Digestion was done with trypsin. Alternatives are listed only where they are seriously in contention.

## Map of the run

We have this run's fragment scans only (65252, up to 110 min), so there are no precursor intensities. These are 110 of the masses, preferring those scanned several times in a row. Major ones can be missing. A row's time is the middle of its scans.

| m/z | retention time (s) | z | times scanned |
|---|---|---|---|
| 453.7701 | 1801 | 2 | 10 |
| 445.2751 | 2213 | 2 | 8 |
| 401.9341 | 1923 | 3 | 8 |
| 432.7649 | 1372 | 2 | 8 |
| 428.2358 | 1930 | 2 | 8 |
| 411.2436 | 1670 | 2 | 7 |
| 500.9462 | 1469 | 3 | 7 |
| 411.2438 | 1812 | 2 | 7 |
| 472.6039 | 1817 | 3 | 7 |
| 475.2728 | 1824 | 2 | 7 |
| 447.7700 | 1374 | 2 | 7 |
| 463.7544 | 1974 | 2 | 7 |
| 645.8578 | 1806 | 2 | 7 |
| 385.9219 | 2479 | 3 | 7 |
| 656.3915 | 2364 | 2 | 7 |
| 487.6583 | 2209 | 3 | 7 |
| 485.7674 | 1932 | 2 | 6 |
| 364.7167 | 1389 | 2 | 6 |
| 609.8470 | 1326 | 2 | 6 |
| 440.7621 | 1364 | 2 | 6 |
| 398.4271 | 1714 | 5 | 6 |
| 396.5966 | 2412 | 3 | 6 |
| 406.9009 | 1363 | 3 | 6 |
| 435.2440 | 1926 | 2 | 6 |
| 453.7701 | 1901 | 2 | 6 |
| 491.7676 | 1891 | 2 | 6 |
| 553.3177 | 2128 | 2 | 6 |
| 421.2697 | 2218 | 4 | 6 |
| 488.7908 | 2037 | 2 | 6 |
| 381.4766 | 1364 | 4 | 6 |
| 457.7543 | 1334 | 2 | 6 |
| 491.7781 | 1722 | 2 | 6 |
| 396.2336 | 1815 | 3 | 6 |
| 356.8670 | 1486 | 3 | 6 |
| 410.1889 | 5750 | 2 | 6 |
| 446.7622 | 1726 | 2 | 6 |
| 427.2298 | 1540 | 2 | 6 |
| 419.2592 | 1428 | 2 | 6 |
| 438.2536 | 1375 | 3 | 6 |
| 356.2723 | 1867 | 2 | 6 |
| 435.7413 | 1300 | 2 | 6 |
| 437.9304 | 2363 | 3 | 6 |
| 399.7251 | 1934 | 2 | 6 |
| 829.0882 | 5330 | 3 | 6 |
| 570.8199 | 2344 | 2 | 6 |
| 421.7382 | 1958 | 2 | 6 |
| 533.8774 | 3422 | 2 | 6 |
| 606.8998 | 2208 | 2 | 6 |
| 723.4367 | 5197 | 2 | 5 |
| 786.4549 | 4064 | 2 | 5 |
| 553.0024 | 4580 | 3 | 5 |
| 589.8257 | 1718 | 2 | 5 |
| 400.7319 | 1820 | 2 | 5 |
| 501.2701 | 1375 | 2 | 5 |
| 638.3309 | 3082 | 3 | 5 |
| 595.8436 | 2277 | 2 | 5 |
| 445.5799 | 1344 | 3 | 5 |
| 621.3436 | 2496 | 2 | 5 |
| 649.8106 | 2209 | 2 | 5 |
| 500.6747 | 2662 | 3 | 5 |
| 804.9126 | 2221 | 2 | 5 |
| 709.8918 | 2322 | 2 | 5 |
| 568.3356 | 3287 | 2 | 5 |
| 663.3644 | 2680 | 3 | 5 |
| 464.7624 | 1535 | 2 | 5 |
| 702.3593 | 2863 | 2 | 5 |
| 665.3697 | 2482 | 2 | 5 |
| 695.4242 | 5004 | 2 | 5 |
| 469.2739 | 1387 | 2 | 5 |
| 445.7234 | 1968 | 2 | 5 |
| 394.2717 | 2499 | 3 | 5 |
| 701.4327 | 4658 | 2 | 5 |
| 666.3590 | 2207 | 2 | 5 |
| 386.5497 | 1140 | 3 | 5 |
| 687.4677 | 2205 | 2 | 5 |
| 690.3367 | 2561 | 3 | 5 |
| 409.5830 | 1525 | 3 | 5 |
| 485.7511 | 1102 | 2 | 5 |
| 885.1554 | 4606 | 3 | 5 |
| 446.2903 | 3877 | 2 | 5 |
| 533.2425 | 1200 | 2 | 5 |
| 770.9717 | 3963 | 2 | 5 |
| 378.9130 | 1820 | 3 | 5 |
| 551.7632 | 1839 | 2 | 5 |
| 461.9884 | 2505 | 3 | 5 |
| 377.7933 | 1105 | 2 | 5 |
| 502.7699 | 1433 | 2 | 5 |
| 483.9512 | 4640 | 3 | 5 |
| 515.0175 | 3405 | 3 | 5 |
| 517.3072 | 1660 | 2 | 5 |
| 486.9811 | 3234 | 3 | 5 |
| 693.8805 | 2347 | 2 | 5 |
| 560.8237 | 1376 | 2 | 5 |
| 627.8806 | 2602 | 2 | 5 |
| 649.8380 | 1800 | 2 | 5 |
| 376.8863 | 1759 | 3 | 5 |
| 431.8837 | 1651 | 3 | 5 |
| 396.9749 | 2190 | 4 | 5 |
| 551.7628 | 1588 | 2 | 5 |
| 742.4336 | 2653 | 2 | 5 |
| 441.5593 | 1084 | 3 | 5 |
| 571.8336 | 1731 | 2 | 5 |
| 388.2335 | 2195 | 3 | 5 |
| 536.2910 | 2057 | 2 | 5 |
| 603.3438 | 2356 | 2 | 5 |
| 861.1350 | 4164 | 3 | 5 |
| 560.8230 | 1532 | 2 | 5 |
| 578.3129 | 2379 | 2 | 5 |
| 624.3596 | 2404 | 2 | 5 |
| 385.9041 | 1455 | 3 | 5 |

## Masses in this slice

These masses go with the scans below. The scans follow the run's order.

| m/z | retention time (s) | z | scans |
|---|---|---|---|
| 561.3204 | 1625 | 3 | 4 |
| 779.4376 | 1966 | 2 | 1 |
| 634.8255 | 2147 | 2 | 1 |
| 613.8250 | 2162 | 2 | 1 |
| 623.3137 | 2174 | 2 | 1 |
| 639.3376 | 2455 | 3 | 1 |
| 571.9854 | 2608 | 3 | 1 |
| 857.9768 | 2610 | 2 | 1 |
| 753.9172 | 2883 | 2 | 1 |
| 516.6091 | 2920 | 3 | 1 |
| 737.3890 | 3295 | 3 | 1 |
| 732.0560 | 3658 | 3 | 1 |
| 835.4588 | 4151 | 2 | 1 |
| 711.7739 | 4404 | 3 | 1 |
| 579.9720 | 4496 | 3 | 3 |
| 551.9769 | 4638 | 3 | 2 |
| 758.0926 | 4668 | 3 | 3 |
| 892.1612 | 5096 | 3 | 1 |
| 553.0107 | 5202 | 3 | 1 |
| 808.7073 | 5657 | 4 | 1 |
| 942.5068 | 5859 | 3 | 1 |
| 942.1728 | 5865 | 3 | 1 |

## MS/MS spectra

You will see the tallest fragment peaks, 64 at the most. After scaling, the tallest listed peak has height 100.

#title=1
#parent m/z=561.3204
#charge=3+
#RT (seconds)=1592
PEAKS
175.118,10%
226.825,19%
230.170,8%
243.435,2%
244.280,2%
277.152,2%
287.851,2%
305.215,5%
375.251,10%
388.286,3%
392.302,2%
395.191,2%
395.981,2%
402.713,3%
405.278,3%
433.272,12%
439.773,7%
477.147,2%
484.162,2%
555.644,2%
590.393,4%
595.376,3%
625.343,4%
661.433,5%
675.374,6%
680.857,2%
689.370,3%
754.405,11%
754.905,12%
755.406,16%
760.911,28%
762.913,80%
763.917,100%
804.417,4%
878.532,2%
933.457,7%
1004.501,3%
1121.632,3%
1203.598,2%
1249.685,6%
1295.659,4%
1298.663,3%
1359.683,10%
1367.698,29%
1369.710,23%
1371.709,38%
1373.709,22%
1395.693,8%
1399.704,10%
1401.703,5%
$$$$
Marked peaks: 175.118 [y1 +R] | 375.251 [y4++ +AAK(+304.21)] | 878.532 [y5 +E] | 439.773 [y5++] | 1121.632 [y7 +NE] | 1249.685 [y8 +Q] | 625.343 [y8++] | 433.272 [b1 +(+304.21)-Q] | 675.374 [b3 +QN] | 804.417 [b4 +E] | 933.457 [b5 +E] | 1004.501 [b6 +A] | 590.393 [y2-NH3] | 661.433 [y3-NH3] | 405.278 [a1] | 555.644 [parent-NH3+++] | 305.215 [cleaved tag]
Peptide: (+304.21)-QQNEEAAK(+304.21)R
Confidence in the match: near certain

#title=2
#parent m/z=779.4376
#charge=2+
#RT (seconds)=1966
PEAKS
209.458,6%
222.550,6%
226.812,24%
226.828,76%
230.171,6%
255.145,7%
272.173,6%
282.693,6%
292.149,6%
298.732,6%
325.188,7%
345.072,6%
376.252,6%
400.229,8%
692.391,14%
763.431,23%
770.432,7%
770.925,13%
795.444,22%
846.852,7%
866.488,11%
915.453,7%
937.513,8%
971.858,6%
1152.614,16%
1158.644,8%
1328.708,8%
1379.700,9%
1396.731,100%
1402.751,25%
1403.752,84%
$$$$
Marked peaks: 272.173 [y2 +PR] | 400.229 [y3 +Q] | 795.444 [y7] | 866.488 [y8 +A] | 937.513 [y9 +A] | 1152.614 [y11 +SQ] | 692.391 [b4] | 763.431 [b5 +A] | 1158.644 [b9] | 255.145 [y2-NH3] | 770.432 [parent-H2O++] | 770.925 [parent-NH3++] | 325.188 [internal PVQ]
Peptide: (+304.21)-TSQAAPVQAQPR
Confidence in the match: near certain

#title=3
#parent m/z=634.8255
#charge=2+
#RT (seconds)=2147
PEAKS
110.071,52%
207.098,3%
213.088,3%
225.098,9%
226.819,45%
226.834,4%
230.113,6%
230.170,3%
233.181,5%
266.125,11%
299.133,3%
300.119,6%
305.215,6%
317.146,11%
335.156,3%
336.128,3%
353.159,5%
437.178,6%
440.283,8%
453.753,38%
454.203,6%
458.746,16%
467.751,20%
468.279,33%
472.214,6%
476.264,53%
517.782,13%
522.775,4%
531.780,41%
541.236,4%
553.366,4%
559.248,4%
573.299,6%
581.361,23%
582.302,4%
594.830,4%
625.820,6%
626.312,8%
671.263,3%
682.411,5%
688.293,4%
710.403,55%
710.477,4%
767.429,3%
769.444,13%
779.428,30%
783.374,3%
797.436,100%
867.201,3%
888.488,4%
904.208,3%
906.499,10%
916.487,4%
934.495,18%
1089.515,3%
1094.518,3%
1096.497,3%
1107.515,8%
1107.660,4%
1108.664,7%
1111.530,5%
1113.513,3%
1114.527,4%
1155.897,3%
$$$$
Marked peaks: 207.098 [y2 +TS] | 335.156 [y3 +Q] | 472.214 [y4 +H] | 559.248 [y5 +S] | 688.293 [y6 +E] | 468.279 [b1 +(+304.21)-Y] | 581.361 [b2 +I] | 710.403 [b3 +E] | 797.436 [b4 +S] | 934.495 [b5 +H] | 467.751 [b5++] | 531.780 [b6++ +Q] | 582.302 [b7++ +T] | 317.146 [y3-H2O] | 454.203 [y4-H2O] | 541.236 [y5-H2O] | 671.263 [y6-NH3] | 779.428 [b4-H2O] | 916.487 [b5-H2O] | 458.746 [b5-H2O++] | 522.775 [b6-H2O++] | 573.299 [b7-H2O++] | 440.283 [a1] | 553.366 [a2] | 682.411 [a3] | 769.444 [a4] | 906.499 [a5] | 625.820 [parent-H2O++] | 626.312 [parent-NH3++] | 225.098 [internal SH] | 230.113 [internal QT] | 266.125 [internal HQ] | 353.159 [internal SHQ] | 110.071 [imm(H)] | 305.215 [cleaved tag]
Peptide: (+304.21)-YIESHQTS
Confidence in the match: near certain

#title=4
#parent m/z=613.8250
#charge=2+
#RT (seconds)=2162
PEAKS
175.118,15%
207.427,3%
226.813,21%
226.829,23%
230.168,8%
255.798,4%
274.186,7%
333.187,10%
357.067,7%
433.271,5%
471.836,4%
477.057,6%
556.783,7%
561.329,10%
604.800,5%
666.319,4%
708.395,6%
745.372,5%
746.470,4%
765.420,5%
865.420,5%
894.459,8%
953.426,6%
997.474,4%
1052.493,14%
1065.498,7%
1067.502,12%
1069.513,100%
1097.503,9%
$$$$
Marked peaks: 175.118 [y1 +R] | 333.187 [y3 +SA] | 666.319 [y6 +FGE] | 865.420 [y8 +AQ] | 433.271 [b2 +(+304.21)-GA] | 561.329 [b3 +Q] | 708.395 [b4 +F] | 765.420 [b5 +G] | 894.459 [b6 +E]
Peptide: (+304.21)-GAQFGESAR
Confidence in the match: near certain

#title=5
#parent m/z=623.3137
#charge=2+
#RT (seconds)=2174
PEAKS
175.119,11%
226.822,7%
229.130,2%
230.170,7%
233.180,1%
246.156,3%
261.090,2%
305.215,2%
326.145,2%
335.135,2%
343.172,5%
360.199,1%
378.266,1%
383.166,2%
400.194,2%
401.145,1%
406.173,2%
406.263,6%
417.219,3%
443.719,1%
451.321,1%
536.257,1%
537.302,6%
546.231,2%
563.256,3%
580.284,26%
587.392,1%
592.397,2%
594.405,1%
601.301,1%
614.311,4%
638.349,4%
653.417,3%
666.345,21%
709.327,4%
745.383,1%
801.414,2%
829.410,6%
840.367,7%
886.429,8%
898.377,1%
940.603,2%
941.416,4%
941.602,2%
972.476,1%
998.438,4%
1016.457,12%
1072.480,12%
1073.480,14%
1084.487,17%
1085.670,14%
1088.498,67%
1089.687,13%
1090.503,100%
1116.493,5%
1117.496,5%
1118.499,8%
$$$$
Marked peaks: 175.119 [y1 +R] | 246.156 [y2 +A] | 360.199 [y3 +N] | 417.219 [y4 +G] | 580.284 [y5 +Y] | 709.327 [y6 +E] | 840.367 [y7 +M] | 406.263 [b1 +(+304.21)-T] | 537.302 [b2 +M] | 666.345 [b3 +E] | 829.410 [b4 +Y] | 886.429 [b5 +G] | 229.130 [y2-NH3] | 343.172 [y3-NH3] | 400.194 [y4-NH3] | 563.256 [y5-NH3] | 378.266 [a1] | 638.349 [a3] | 801.414 [a4] | 614.311 [parent-H2O++] | 335.135 [internal YGN] | 406.173 [internal YGNA] | 305.215 [cleaved tag]
Peptide: (+304.21)-TMEYGNAR
Confidence in the match: near certain

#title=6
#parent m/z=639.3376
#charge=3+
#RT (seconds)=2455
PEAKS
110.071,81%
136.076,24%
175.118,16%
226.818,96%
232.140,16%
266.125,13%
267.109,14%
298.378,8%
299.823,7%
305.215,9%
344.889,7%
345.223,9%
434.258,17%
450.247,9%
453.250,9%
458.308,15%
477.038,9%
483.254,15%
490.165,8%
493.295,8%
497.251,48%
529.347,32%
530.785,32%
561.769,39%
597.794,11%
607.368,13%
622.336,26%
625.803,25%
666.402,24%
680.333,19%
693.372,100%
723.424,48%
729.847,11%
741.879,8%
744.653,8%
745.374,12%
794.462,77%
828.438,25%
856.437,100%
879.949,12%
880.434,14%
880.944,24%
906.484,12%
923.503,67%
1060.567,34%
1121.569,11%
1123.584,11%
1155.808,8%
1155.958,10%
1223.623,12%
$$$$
Marked peaks: 175.118 [y1 +R] | 232.140 [y2 +G] | 345.223 [y3 +I] | 458.308 [y4 +I] | 529.347 [y5 +A] | 666.402 [y6 +H] | 723.424 [y7 +G] | 794.462 [y8 +A] | 923.503 [y9 +E] | 1060.567 [y10 +H] | 530.785 [y10++] | 1223.623 [y11 +Y] | 741.879 [y14++ +STA] | 434.258 [b1 +(+304.21)-E] | 622.336 [b3 +ST] | 693.372 [b4 +A] | 856.437 [b5 +Y] | 497.251 [b6++ +H] | 561.769 [b7++ +E] | 625.803 [b9++ +AG] | 729.847 [b11++ +HA] | 906.484 [y9-NH3] | 453.250 [y9-H2O++] | 493.295 [a2] | 828.438 [a5] | 266.125 [internal AGH] | 267.109 [internal HE] | 110.071 [imm(H)] | 136.076 [imm(Y)] | 305.215 [cleaved tag]
Peptide: (+304.21)-ESTAYHEAGHAIIGR
Confidence in the match: near certain

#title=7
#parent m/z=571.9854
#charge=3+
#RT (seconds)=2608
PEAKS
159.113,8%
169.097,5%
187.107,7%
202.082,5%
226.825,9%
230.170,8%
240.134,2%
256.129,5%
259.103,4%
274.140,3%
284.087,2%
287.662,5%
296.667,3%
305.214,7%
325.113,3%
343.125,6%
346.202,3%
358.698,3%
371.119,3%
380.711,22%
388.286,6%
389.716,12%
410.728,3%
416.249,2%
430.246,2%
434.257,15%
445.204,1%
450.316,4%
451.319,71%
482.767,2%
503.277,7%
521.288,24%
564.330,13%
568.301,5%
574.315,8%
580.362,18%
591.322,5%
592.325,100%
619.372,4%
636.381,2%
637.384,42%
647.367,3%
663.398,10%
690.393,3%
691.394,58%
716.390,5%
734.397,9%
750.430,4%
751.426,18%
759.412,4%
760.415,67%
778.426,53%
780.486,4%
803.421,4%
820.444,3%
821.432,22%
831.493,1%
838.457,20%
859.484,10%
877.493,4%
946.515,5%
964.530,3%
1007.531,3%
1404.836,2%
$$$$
Marked peaks: 451.319 [y1 +K(+304.21)] | 434.257 [b1 +(+304.21)-E] | 521.288 [b2 +S] | 592.325 [b3 +A] | 691.394 [b4 +V] | 778.426 [b5 +S] | 877.493 [b6 +V] | 964.530 [b7 +S] | 619.372 [y3-NH3] | 820.444 [y5-NH3] | 410.728 [y5-NH3++] | 503.277 [b2-H2O] | 574.315 [b3-H2O] | 760.415 [b5-H2O] | 859.484 [b6-H2O] | 946.515 [b7-H2O] | 564.330 [a3] | 663.398 [a4] | 750.430 [a5] | 159.113 [internal VS-CO] | 169.097 [internal VS-H2O] | 187.107 [internal VS] | 202.082 [internal SN] | 256.129 [internal SVS-H2O] | 259.103 [internal SNG] | 274.140 [internal SVS] | 305.214 [cleaved tag]
Peptide: (+304.21)-ESAVSVSNGQK(+304.21)
Confidence in the match: very likely

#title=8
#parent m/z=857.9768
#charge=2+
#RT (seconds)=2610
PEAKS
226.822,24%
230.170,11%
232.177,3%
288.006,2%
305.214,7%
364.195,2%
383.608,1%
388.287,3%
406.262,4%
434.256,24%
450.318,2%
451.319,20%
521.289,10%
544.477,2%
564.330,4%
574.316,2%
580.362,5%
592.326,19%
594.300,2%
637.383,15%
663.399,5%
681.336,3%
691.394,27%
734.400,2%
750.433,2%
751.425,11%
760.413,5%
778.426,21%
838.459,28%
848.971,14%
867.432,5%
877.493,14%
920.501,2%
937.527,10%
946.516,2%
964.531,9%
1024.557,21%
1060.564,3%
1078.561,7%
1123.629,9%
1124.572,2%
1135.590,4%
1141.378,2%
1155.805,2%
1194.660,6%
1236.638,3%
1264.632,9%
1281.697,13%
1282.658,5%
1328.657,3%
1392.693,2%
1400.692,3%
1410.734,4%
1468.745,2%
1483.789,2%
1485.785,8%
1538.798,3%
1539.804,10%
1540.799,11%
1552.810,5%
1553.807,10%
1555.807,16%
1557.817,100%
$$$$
Compared with scan 7, this peptide measures about 1.00 Da heavier. The peaks in common include that scan's b1, b2, b3, b4, b5, b6, b7 and y1.
Marked peaks: 451.319 [y1 +K(+304.21)] | 580.362 [y2 +Q(+0.98)] | 637.383 [y3 +G] | 751.425 [y4 +N] | 838.459 [y5 +S] | 937.527 [y6 +V] | 1024.557 [y7 +S] | 1123.629 [y8 +V] | 1194.660 [y9 +A] | 1281.697 [y10 +S] | 434.256 [b1 +(+304.21)-E] | 521.289 [b2 +S] | 592.326 [b3 +A] | 691.394 [b4 +V] | 778.426 [b5 +S] | 877.493 [b6 +V] | 964.531 [b7 +S] | 1078.561 [b8 +N] | 1135.590 [b9 +G] | 1264.632 [b10 +Q(+0.98)] | 734.400 [y4-NH3] | 920.501 [y6-NH3] | 574.316 [b3-H2O] | 760.413 [b5-H2O] | 946.516 [b7-H2O] | 1060.564 [b8-H2O] | 406.262 [a1] | 564.330 [a3] | 663.399 [a4] | 750.433 [a5] | 1236.638 [a10] | 848.971 [parent-H2O++] | 305.214 [cleaved tag]
Peptide: (+304.21)-ESAVSVSNGQ(+0.98)K(+304.21)
Confidence in the match: near certain

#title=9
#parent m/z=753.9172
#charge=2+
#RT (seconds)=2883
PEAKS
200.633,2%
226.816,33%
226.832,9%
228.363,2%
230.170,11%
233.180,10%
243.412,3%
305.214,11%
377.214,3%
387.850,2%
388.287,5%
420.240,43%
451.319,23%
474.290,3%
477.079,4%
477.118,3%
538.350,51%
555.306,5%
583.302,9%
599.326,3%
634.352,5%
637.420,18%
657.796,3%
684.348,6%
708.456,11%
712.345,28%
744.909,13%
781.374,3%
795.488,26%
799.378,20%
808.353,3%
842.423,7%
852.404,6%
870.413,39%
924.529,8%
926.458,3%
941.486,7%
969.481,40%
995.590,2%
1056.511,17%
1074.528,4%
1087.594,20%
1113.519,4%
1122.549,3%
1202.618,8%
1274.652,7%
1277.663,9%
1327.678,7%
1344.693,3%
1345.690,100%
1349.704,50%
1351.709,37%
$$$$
Marked peaks: 451.319 [y1 +K(+304.21)] | 538.350 [y2 +S] | 637.420 [y3 +V] | 708.456 [y4 +A] | 795.488 [y5 +S] | 924.529 [y6 +E] | 1087.594 [y7 +Y] | 420.240 [b1 +(+304.21)-D] | 583.302 [b2 +Y] | 712.345 [b3 +E] | 799.378 [b4 +S] | 870.413 [b5 +A] | 969.481 [b6 +V] | 1056.511 [b7 +S] | 781.374 [b4-H2O] | 852.404 [b5-H2O] | 555.306 [a2] | 684.348 [a3] | 842.423 [a5] | 941.486 [a6] | 744.909 [parent-H2O++] | 305.214 [cleaved tag]
Peptide: (+304.21)-DYESAVSK(+304.21)
Confidence in the match: near certain

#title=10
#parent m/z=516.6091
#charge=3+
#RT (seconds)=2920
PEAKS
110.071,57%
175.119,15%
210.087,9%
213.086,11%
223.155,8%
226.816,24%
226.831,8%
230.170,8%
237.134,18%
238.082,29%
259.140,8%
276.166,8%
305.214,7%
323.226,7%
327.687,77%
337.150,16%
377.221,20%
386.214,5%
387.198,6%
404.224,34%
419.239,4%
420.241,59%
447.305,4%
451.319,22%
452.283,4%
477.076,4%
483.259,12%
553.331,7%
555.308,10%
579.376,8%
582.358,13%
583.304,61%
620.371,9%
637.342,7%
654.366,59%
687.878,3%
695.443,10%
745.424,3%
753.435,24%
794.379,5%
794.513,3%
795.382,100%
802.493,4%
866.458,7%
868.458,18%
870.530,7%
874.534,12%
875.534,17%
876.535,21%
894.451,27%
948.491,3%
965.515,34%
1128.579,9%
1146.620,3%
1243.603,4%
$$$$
Marked peaks: 175.119 [y1 +R] | 276.166 [y2 +T] | 404.224 [y3 +Q] | 654.366 [y5 +HL] | 327.687 [y5++] | 753.435 [y6 +V] | 377.221 [y6++] | 868.458 [y7 +D] | 965.515 [y8 +P] | 483.259 [y8++] | 1128.579 [y9 +Y] | 420.241 [b1 +(+304.21)-D] | 583.304 [b2 +Y] | 795.382 [b4 +PD] | 894.451 [b5 +V] | 259.140 [y2-NH3] | 386.214 [y3-H2O] | 387.198 [y3-NH3] | 637.342 [y5-NH3] | 948.491 [y8-NH3] | 555.308 [a2] | 866.458 [a5] | 213.086 [internal PD] | 237.134 [internal VH] | 110.071 [imm(H)] | 305.214 [cleaved tag]
Peptide: (+304.21)-DYPDVHLQTR
Confidence in the match: near certain

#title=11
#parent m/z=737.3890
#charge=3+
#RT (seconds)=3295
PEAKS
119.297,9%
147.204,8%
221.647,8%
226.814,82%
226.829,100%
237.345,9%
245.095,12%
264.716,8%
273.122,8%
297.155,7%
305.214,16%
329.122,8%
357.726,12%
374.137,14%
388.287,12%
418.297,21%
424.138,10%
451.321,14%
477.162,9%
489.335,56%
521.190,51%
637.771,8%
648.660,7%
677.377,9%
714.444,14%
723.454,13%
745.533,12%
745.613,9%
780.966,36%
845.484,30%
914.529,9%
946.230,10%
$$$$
Marked peaks: 424.138 [y3 +M(+15.99)EE] | 521.190 [y4 +P] | 418.297 [b1 +(+304.21)-L] | 489.335 [b2 +A] | 714.444 [b4 +PQ] | 914.529 [b6 +AE] | 723.454 [b8++ +VK(+304.21)] | 780.966 [b9++ +D] | 845.484 [b10++ +E] | 297.155 [internal APQ] | 374.137 [internal EPM(+15.99)] | 677.377 [internal K(+304.21)DE] | 305.214 [cleaved tag]
Peptide: (+304.21)-LAPQAEVK(+304.21)DEPM(+15.99)EE
Confidence in the match: near certain

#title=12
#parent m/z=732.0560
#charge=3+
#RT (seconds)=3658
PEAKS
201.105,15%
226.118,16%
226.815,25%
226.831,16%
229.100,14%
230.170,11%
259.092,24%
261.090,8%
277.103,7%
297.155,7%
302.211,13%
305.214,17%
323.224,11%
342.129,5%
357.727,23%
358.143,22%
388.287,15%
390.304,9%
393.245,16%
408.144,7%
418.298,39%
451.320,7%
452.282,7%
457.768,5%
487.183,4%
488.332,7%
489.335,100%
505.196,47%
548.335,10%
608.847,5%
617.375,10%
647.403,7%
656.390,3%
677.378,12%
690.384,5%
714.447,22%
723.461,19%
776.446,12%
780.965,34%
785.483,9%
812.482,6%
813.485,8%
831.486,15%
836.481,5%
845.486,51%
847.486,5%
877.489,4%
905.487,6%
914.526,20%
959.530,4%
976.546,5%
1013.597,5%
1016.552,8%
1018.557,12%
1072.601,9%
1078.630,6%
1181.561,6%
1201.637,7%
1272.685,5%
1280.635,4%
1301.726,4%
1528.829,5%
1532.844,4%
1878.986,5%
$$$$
Against scan 11, the neutral mass is about 16.00 Da lighter. Shared peaks include that scan's b1, b2, b4, b6, b9++ and b10++. Moved by the same mass: scan 11's y3 to 408.144, y4 to 505.196.
Marked peaks: 277.103 [y2 +EE] | 408.144 [y3 +M] | 505.196 [y4 +P] | 1181.561 [y7 +K(+304.21)DE] | 1280.635 [y8 +V] | 418.298 [b1 +(+304.21)-L] | 489.335 [b2 +A] | 714.447 [b4 +PQ] | 785.483 [b5 +A] | 914.526 [b6 +E] | 1013.597 [b7 +V] | 780.965 [b9++ +K(+304.21)D] | 845.486 [b10++ +E] | 959.530 [b12++ +PM] | 259.092 [y2-H2O] | 487.183 [y4-H2O] | 836.481 [b10-H2O++] | 390.304 [a1] | 201.105 [internal PM-CO] | 226.118 [internal PQ] | 229.100 [internal PM] | 261.090 [internal ME] | 297.155 [internal APQ] | 342.129 [internal DEP] | 358.143 [internal EPM] | 548.335 [internal K(+304.21)D] | 647.403 [internal VK(+304.21)D] | 677.378 [internal K(+304.21)DE] | 776.446 [internal EVK(+304.21)D] | 305.214 [cleaved tag]
Peptide: (+304.21)-LAPQAEVK(+304.21)DEPMEE
Confidence in the match: near certain

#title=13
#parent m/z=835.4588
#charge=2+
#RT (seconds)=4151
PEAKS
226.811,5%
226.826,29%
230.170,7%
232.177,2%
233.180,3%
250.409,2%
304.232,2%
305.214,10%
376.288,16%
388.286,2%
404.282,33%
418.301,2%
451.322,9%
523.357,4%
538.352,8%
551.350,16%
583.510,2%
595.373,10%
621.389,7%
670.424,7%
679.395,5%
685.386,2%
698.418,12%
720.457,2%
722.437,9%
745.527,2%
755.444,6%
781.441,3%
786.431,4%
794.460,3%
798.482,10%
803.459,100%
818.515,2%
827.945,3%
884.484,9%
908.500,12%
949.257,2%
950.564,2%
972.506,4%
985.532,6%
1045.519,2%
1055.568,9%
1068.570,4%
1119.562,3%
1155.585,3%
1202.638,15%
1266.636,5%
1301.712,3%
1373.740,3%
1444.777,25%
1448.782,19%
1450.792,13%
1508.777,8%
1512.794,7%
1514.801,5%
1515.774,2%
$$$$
Marked peaks: 451.322 [y1 +K(+304.21)] | 538.352 [y2 +S] | 685.386 [y3 +M(+15.99)] | 786.431 [y4 +T] | 972.506 [y6 +GE] | 1119.562 [y7 +F] | 1266.636 [y8 +F] | 404.282 [b1 +(+304.21)-V] | 551.350 [b2 +F] | 698.418 [b3 +F] | 755.444 [b4 +G] | 884.484 [b5 +E] | 985.532 [b6 +T] | 621.389 [y3-CH4SO] | 722.437 [y4-CH4SO] | 908.500 [y6-CH4SO] | 1055.568 [y7-CH4SO] | 1202.638 [y8-CH4SO] | 1068.570 [b7-CH4SO] | 376.288 [a1] | 523.357 [a2] | 670.424 [a3] | 803.459 [parent-CH4SO++] | 305.214 [cleaved tag]
Peptide: (+304.21)-VFFGETM(+15.99)SK(+304.21)
Confidence in the match: near certain

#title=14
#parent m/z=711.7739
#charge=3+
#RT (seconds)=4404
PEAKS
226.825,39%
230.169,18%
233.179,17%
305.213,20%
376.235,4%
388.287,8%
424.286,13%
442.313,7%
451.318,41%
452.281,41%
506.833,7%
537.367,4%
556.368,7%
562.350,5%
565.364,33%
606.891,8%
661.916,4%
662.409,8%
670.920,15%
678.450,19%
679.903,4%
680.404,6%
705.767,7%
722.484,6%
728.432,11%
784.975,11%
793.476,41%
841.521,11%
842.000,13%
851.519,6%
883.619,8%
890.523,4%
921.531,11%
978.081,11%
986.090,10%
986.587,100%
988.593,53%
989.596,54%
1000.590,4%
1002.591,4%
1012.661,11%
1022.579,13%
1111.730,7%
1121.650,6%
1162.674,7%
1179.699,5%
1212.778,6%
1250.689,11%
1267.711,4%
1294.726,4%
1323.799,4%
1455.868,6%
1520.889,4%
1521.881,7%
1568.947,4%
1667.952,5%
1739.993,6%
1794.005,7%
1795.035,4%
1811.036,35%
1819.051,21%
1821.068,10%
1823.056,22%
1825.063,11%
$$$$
Marked peaks: 451.318 [y1 +K(+304.21)] | 883.619 [y2 +K(+304.21)] | 442.313 [y2++] | 1012.661 [y3 +E] | 506.833 [y3++] | 1111.730 [y4 +V] | 556.368 [y4++] | 1212.778 [y5 +T] | 606.891 [y5++] | 670.920 [y6++ +Q] | 1455.868 [y7 +D] | 728.432 [y7++] | 1568.947 [y8 +L] | 784.975 [y8++] | 841.521 [y9++ +L] | 452.281 [b1 +(+304.21)-F] | 565.364 [b2 +L] | 678.450 [b3 +L] | 793.476 [b4 +D] | 921.531 [b5 +Q] | 1022.579 [b6 +T] | 1121.650 [b7 +V] | 1250.689 [b8 +E] | 842.000 [b9++ +K(+304.21)] | 1323.799 [y6-NH3] | 661.916 [y6-H2O++] | 662.409 [y6-NH3++] | 424.286 [a1] | 537.367 [a2] | 705.767 [parent-H2O+++] | 562.350 [internal EK(+304.21)] | 305.213 [cleaved tag]
Peptide: (+304.21)-FLLDQTVEK(+304.21)K(+304.21)
Confidence in the match: near certain

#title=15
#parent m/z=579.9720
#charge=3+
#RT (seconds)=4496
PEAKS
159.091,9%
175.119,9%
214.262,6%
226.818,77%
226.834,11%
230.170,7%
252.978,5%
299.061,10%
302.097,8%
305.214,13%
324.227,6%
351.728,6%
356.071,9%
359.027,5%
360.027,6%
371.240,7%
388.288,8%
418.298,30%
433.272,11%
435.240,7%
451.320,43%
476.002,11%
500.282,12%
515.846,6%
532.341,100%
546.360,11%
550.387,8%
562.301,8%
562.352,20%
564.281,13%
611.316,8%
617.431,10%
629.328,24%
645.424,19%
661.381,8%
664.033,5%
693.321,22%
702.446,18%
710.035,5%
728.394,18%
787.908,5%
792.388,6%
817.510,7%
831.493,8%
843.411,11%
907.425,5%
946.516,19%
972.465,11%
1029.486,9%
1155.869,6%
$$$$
Marked peaks: 175.119 [y1 +R] | 435.240 [y3 +M(+15.99)L] | 564.281 [y4 +E] | 693.321 [y5 +E] | 792.388 [y6 +V] | 907.425 [y7 +D] | 418.298 [b1 +(+304.21)-L] | 532.341 [b2 +N] | 645.424 [b3 +I] | 702.446 [b4 +G] | 831.493 [b5 +E] | 946.516 [b6 +D] | 371.240 [y3-CH4SO] | 500.282 [y4-CH4SO] | 629.328 [y5-CH4SO] | 728.394 [y6-CH4SO] | 972.465 [y8-CH4SO] | 1029.486 [y9-CH4SO] | 617.431 [a3] | 302.097 [internal GED] | 305.214 [cleaved tag]
Peptide: (+304.21)-LNIGEDVEEM(+15.99)LR
Confidence in the match: near certain

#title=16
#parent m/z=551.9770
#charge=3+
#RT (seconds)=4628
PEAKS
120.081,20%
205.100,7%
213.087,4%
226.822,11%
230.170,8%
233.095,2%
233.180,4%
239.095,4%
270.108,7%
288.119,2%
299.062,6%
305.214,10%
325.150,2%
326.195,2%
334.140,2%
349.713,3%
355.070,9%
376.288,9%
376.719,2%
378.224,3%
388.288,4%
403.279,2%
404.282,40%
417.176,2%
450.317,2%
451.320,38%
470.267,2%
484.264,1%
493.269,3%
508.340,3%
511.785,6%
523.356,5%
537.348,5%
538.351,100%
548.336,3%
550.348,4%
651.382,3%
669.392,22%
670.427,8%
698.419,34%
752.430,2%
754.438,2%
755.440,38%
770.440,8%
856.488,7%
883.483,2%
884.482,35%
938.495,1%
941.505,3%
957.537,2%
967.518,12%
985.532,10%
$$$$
Against scan 13, this peptide measures about 15.99 Da lighter. Recurring here: that scan's b1, b3, b4, b5, b6, y1 and y2. Moved by the same mass: scan 13's y3 to 669.392, y4 to 770.440.
Marked peaks: 451.320 [y1 +K(+304.21)] | 538.351 [y2 +S] | 669.392 [y3 +M] | 770.440 [y4 +T] | 404.282 [b1 +(+304.21)-V] | 698.419 [b3 +FF] | 755.440 [b4 +G] | 884.482 [b5 +E] | 985.532 [b6 +T] | 651.382 [y3-H2O] | 326.195 [y3-H2O++] | 752.430 [y4-H2O] | 376.719 [y4-H2O++] | 938.495 [y6-H2O] | 967.518 [b6-H2O] | 376.288 [a1] | 523.356 [a2] | 670.427 [a3] | 856.488 [a5] | 957.537 [a6] | 205.100 [internal TM-CO] | 233.095 [internal TM] | 270.108 [internal GET-H2O] | 288.119 [internal GET] | 334.140 [internal FGE] | 120.081 [imm(F)] | 305.214 [cleaved tag]
Peptide: (+304.21)-VFFGETMSK(+304.21)
Confidence in the match: near certain

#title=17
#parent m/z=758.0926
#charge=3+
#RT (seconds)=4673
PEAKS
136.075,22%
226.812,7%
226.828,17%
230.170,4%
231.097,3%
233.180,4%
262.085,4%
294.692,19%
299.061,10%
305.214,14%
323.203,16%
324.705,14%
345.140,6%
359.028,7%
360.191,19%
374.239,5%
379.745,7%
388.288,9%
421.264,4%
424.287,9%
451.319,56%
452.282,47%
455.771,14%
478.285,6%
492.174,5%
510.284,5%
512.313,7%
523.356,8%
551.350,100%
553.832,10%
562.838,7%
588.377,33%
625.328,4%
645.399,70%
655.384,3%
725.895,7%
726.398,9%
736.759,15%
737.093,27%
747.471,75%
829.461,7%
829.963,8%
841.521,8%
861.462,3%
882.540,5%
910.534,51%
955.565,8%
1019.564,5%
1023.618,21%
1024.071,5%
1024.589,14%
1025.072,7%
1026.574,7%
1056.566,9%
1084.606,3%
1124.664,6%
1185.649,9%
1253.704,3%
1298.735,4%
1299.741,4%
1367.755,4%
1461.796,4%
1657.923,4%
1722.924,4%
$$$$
Marked peaks: 451.319 [y1 +K(+304.21)] | 588.377 [y2 +H] | 294.692 [y2++] | 645.399 [y3 +G] | 323.203 [y3++] | 379.745 [y4++ +I] | 1019.564 [y6 +NM(+15.99)] | 510.284 [y6++] | 625.328 [y8++ +TE] | 861.462 [y12++] | 452.282 [b1 +(+304.21)-F] | 551.350 [b2 +V] | 747.471 [b4 +PV] | 910.534 [b5 +Y] | 1023.618 [b6 +I] | 1124.664 [b7 +T] | 1253.704 [b8 +E] | 1367.755 [b9 +N] | 841.521 [y5-CH4SO] | 955.565 [y6-CH4SO] | 478.285 [y6-CH4SO++] | 1084.606 [y7-CH4SO] | 1185.649 [y8-CH4SO] | 1298.735 [y9-CH4SO] | 1461.796 [y10-CH4SO] | 1657.923 [y12-CH4SO] | 829.461 [y12-CH4SO++] | 424.287 [a1] | 523.356 [a2] | 882.540 [a5] | 736.759 [parent-CH4SO+++] | 231.097 [internal TE] | 262.085 [internal NM(+15.99)] | 345.140 [internal TEN] | 360.191 [internal PVY] | 492.174 [internal TENM(+15.99)] | 136.075 [imm(Y)] | 305.214 [cleaved tag] | 737.093 [parent-CH4SO+++ isotope] | 829.963 [y12-CH4SO++ isotope] | 1299.741 [y9-CH4SO isotope]
Peptide: (+304.21)-FVPVYITENM(+15.99)IGHK(+304.21)
Confidence in the match: near certain

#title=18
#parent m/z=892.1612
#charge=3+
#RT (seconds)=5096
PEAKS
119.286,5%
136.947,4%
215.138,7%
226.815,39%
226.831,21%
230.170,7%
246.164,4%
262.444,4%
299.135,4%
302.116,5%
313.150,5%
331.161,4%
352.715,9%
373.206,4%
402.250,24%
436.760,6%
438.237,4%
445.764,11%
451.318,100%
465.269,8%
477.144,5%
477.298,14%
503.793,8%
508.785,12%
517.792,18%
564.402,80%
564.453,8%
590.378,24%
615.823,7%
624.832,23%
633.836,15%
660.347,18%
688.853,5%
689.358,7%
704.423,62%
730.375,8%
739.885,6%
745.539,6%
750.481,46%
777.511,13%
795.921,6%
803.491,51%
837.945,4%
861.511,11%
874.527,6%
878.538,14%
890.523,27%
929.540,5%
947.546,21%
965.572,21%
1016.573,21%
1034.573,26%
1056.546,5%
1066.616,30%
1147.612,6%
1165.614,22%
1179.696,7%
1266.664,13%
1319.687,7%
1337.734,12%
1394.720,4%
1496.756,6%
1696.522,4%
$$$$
Marked peaks: 451.318 [y1 +K(+304.21)] | 564.402 [y2 +L] | 750.481 [y3 +W] | 878.538 [y4 +Q] | 965.572 [y5 +S] | 1066.616 [y6 +T] | 1179.696 [y7 +L] | 477.298 [b2 +(+304.21)-TA] | 590.378 [b3 +L] | 704.423 [b4 +N] | 803.491 [b5 +V] | 890.523 [b6 +S] | 947.546 [b7 +G] | 1034.573 [b8 +S] | 1165.614 [b9 +M] | 1266.664 [b10 +T] | 1394.720 [b12 +AG] | 861.511 [y4-NH3] | 929.540 [b7-H2O] | 1016.573 [b8-H2O] | 1147.612 [b9-H2O] | 1319.687 [b11-H2O] | 1337.734 [parent++] | 215.138 [internal TL] | 331.161 [internal VSGS] | 373.206 [internal GTLT]
Peptide: (+304.21)-TALNVSGSMTAGTLTSQWLK(+304.21)
Confidence in the match: near certain

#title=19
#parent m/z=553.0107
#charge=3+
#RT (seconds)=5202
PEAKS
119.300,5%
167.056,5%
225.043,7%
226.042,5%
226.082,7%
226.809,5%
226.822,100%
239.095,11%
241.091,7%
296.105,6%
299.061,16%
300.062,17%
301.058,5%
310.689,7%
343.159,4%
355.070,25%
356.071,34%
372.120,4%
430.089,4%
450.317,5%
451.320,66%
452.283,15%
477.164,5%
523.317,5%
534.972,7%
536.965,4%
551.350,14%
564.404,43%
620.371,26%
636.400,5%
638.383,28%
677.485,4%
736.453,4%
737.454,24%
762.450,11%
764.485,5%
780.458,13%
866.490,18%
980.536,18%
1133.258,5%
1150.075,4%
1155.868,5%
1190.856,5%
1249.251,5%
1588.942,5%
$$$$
Marked peaks: 451.320 [y1 +K(+304.21)] | 564.404 [y2 +L] | 677.485 [y3 +L] | 452.283 [b1 +(+304.21)-F] | 551.350 [b2 +V] | 638.383 [b3 +S] | 737.454 [b4 +V] | 866.490 [b5 +E] | 980.536 [b6 +N] | 620.371 [b3-H2O] | 343.159 [internal VEN]
Peptide: (+304.21)-FVSVENLLK(+304.21)
Confidence in the match: near certain

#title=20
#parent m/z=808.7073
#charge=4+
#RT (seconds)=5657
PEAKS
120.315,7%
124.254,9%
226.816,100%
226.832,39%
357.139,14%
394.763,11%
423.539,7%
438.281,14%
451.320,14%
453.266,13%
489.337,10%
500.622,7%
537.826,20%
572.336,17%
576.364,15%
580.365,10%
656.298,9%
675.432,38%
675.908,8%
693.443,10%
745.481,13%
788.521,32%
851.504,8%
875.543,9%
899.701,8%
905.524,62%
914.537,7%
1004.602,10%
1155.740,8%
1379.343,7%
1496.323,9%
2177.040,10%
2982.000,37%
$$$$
Marked peaks: 451.320 [y1 +K(+304.21)] | 580.365 [y2 +E] | 693.443 [y3 +L] | 905.524 [y5 +PD] | 453.266 [y5++] | 1004.602 [y6 +V] | 489.337 [b2 +(+304.21)-AL] | 576.364 [b3 +S] | 675.432 [b4 +V] | 788.521 [b5 +L] | 875.543 [b6 +S] | 357.139 [internal PGSD] | 656.298 [internal PGSDLW]
Peptide: (+304.21)-ALSVLSQASALNPGSDLWIVPDLEK(+304.21)
Confidence in the match: very likely

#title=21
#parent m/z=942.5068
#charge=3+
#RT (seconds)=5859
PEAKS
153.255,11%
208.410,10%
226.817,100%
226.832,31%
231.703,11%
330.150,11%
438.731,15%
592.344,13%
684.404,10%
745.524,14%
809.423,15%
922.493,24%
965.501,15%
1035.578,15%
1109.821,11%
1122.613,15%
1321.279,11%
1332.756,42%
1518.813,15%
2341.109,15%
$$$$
Marked peaks: 809.423 [y7] | 922.493 [y8 +I] | 1035.578 [y9 +L] | 1122.613 [y10 +S] | 1332.756 [y12 +PL] | 1518.813 [y14 +GE] | 592.344 [b2 +(+304.21)-WT] | 965.501 [b6]
Peptide: (+304.21)-WTSQSALDLGEPLSLITESVFAR via the M+1 peak
Confidence in the match: very likely

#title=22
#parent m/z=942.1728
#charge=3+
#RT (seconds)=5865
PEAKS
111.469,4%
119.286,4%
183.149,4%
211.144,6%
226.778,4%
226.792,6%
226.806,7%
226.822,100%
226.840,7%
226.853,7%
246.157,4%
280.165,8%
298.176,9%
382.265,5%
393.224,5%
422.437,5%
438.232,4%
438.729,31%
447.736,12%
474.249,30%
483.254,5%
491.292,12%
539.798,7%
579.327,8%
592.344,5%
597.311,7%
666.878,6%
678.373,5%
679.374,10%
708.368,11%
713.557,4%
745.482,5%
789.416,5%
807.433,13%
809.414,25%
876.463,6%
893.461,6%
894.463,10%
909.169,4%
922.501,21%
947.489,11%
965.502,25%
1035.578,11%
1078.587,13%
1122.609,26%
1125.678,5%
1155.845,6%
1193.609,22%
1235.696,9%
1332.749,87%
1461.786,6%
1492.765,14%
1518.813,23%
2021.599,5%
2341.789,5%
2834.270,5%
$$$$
Marked peaks: 246.157 [y2 +AR] | 393.224 [y3 +F] | 579.327 [y5 +SV] | 708.368 [y6 +E] | 809.414 [y7 +T] | 922.501 [y8 +I] | 1035.578 [y9 +L] | 1122.609 [y10 +S] | 1235.696 [y11 +L] | 1332.749 [y12 +P] | 666.878 [y12++] | 1461.786 [y13 +E] | 1518.813 [y14 +G] | 491.292 [b1 +(+304.21)-W] | 592.344 [b2 +T] | 679.374 [b3 +S] | 807.433 [b4 +Q] | 894.463 [b5 +S] | 965.502 [b6 +A] | 1078.587 [b7 +L] | 1193.609 [b8 +D] | 1492.765 [b11 +LGE] | 789.416 [b4-H2O] | 876.463 [b5-H2O] | 947.489 [b6-H2O] | 183.149 [internal PL-CO] | 211.144 [internal PL] | 280.165 [internal PLS-H2O] | 298.176 [internal PLS]
Peptide: (+304.21)-WTSQSALDLGEPLSLITESVFAR
Confidence in the match: near certain

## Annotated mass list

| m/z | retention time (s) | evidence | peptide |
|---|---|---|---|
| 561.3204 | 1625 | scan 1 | (+304.21)-QQNEEAAK(+304.21)R |
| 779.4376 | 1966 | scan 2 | (+304.21)-TSQAAPVQAQPR |
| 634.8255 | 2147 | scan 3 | (+304.21)-YIESHQTS |
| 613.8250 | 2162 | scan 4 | (+304.21)-GAQFGESAR |
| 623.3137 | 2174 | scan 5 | (+304.21)-TMEYGNAR |
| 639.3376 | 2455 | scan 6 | (+304.21)-ESTAYHEAGHAIIGR |
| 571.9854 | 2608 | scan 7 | (+304.21)-ESAVSVSNGQK(+304.21) |
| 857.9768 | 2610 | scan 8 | (+304.21)-ESAVSVSNGQ(+0.98)K(+304.21) |
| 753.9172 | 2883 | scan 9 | (+304.21)-DYESAVSK(+304.21) |
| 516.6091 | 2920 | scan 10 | (+304.21)-DYPDVHLQTR |
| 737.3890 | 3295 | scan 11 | (+304.21)-LAPQAEVK(+304.21)DEPM(+15.99)EE |
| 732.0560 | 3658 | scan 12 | (+304.21)-LAPQAEVK(+304.21)DEPMEE |
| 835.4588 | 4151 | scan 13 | (+304.21)-VFFGETM(+15.99)SK(+304.21) |
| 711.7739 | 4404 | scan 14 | (+304.21)-FLLDQTVEK(+304.21)K(+304.21) |
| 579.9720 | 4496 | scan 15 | (+304.21)-LNIGEDVEEM(+15.99)LR |
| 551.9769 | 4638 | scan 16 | (+304.21)-VFFGETMSK(+304.21) |
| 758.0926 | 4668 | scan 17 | (+304.21)-FVPVYITENM(+15.99)IGHK(+304.21) |
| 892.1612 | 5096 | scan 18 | (+304.21)-TALNVSGSMTAGTLTSQWLK(+304.21) |
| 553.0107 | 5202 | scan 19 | (+304.21)-FVSVENLLK(+304.21) |
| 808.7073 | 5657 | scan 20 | (+304.21)-ALSVLSQASALNPGSDLWIVPDLEK(+304.21) |
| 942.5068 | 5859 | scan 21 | (+304.21)-WTSQSALDLGEPLSLITESVFAR via the M+1 peak |
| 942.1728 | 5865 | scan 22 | (+304.21)-WTSQSALDLGEPLSLITESVFAR |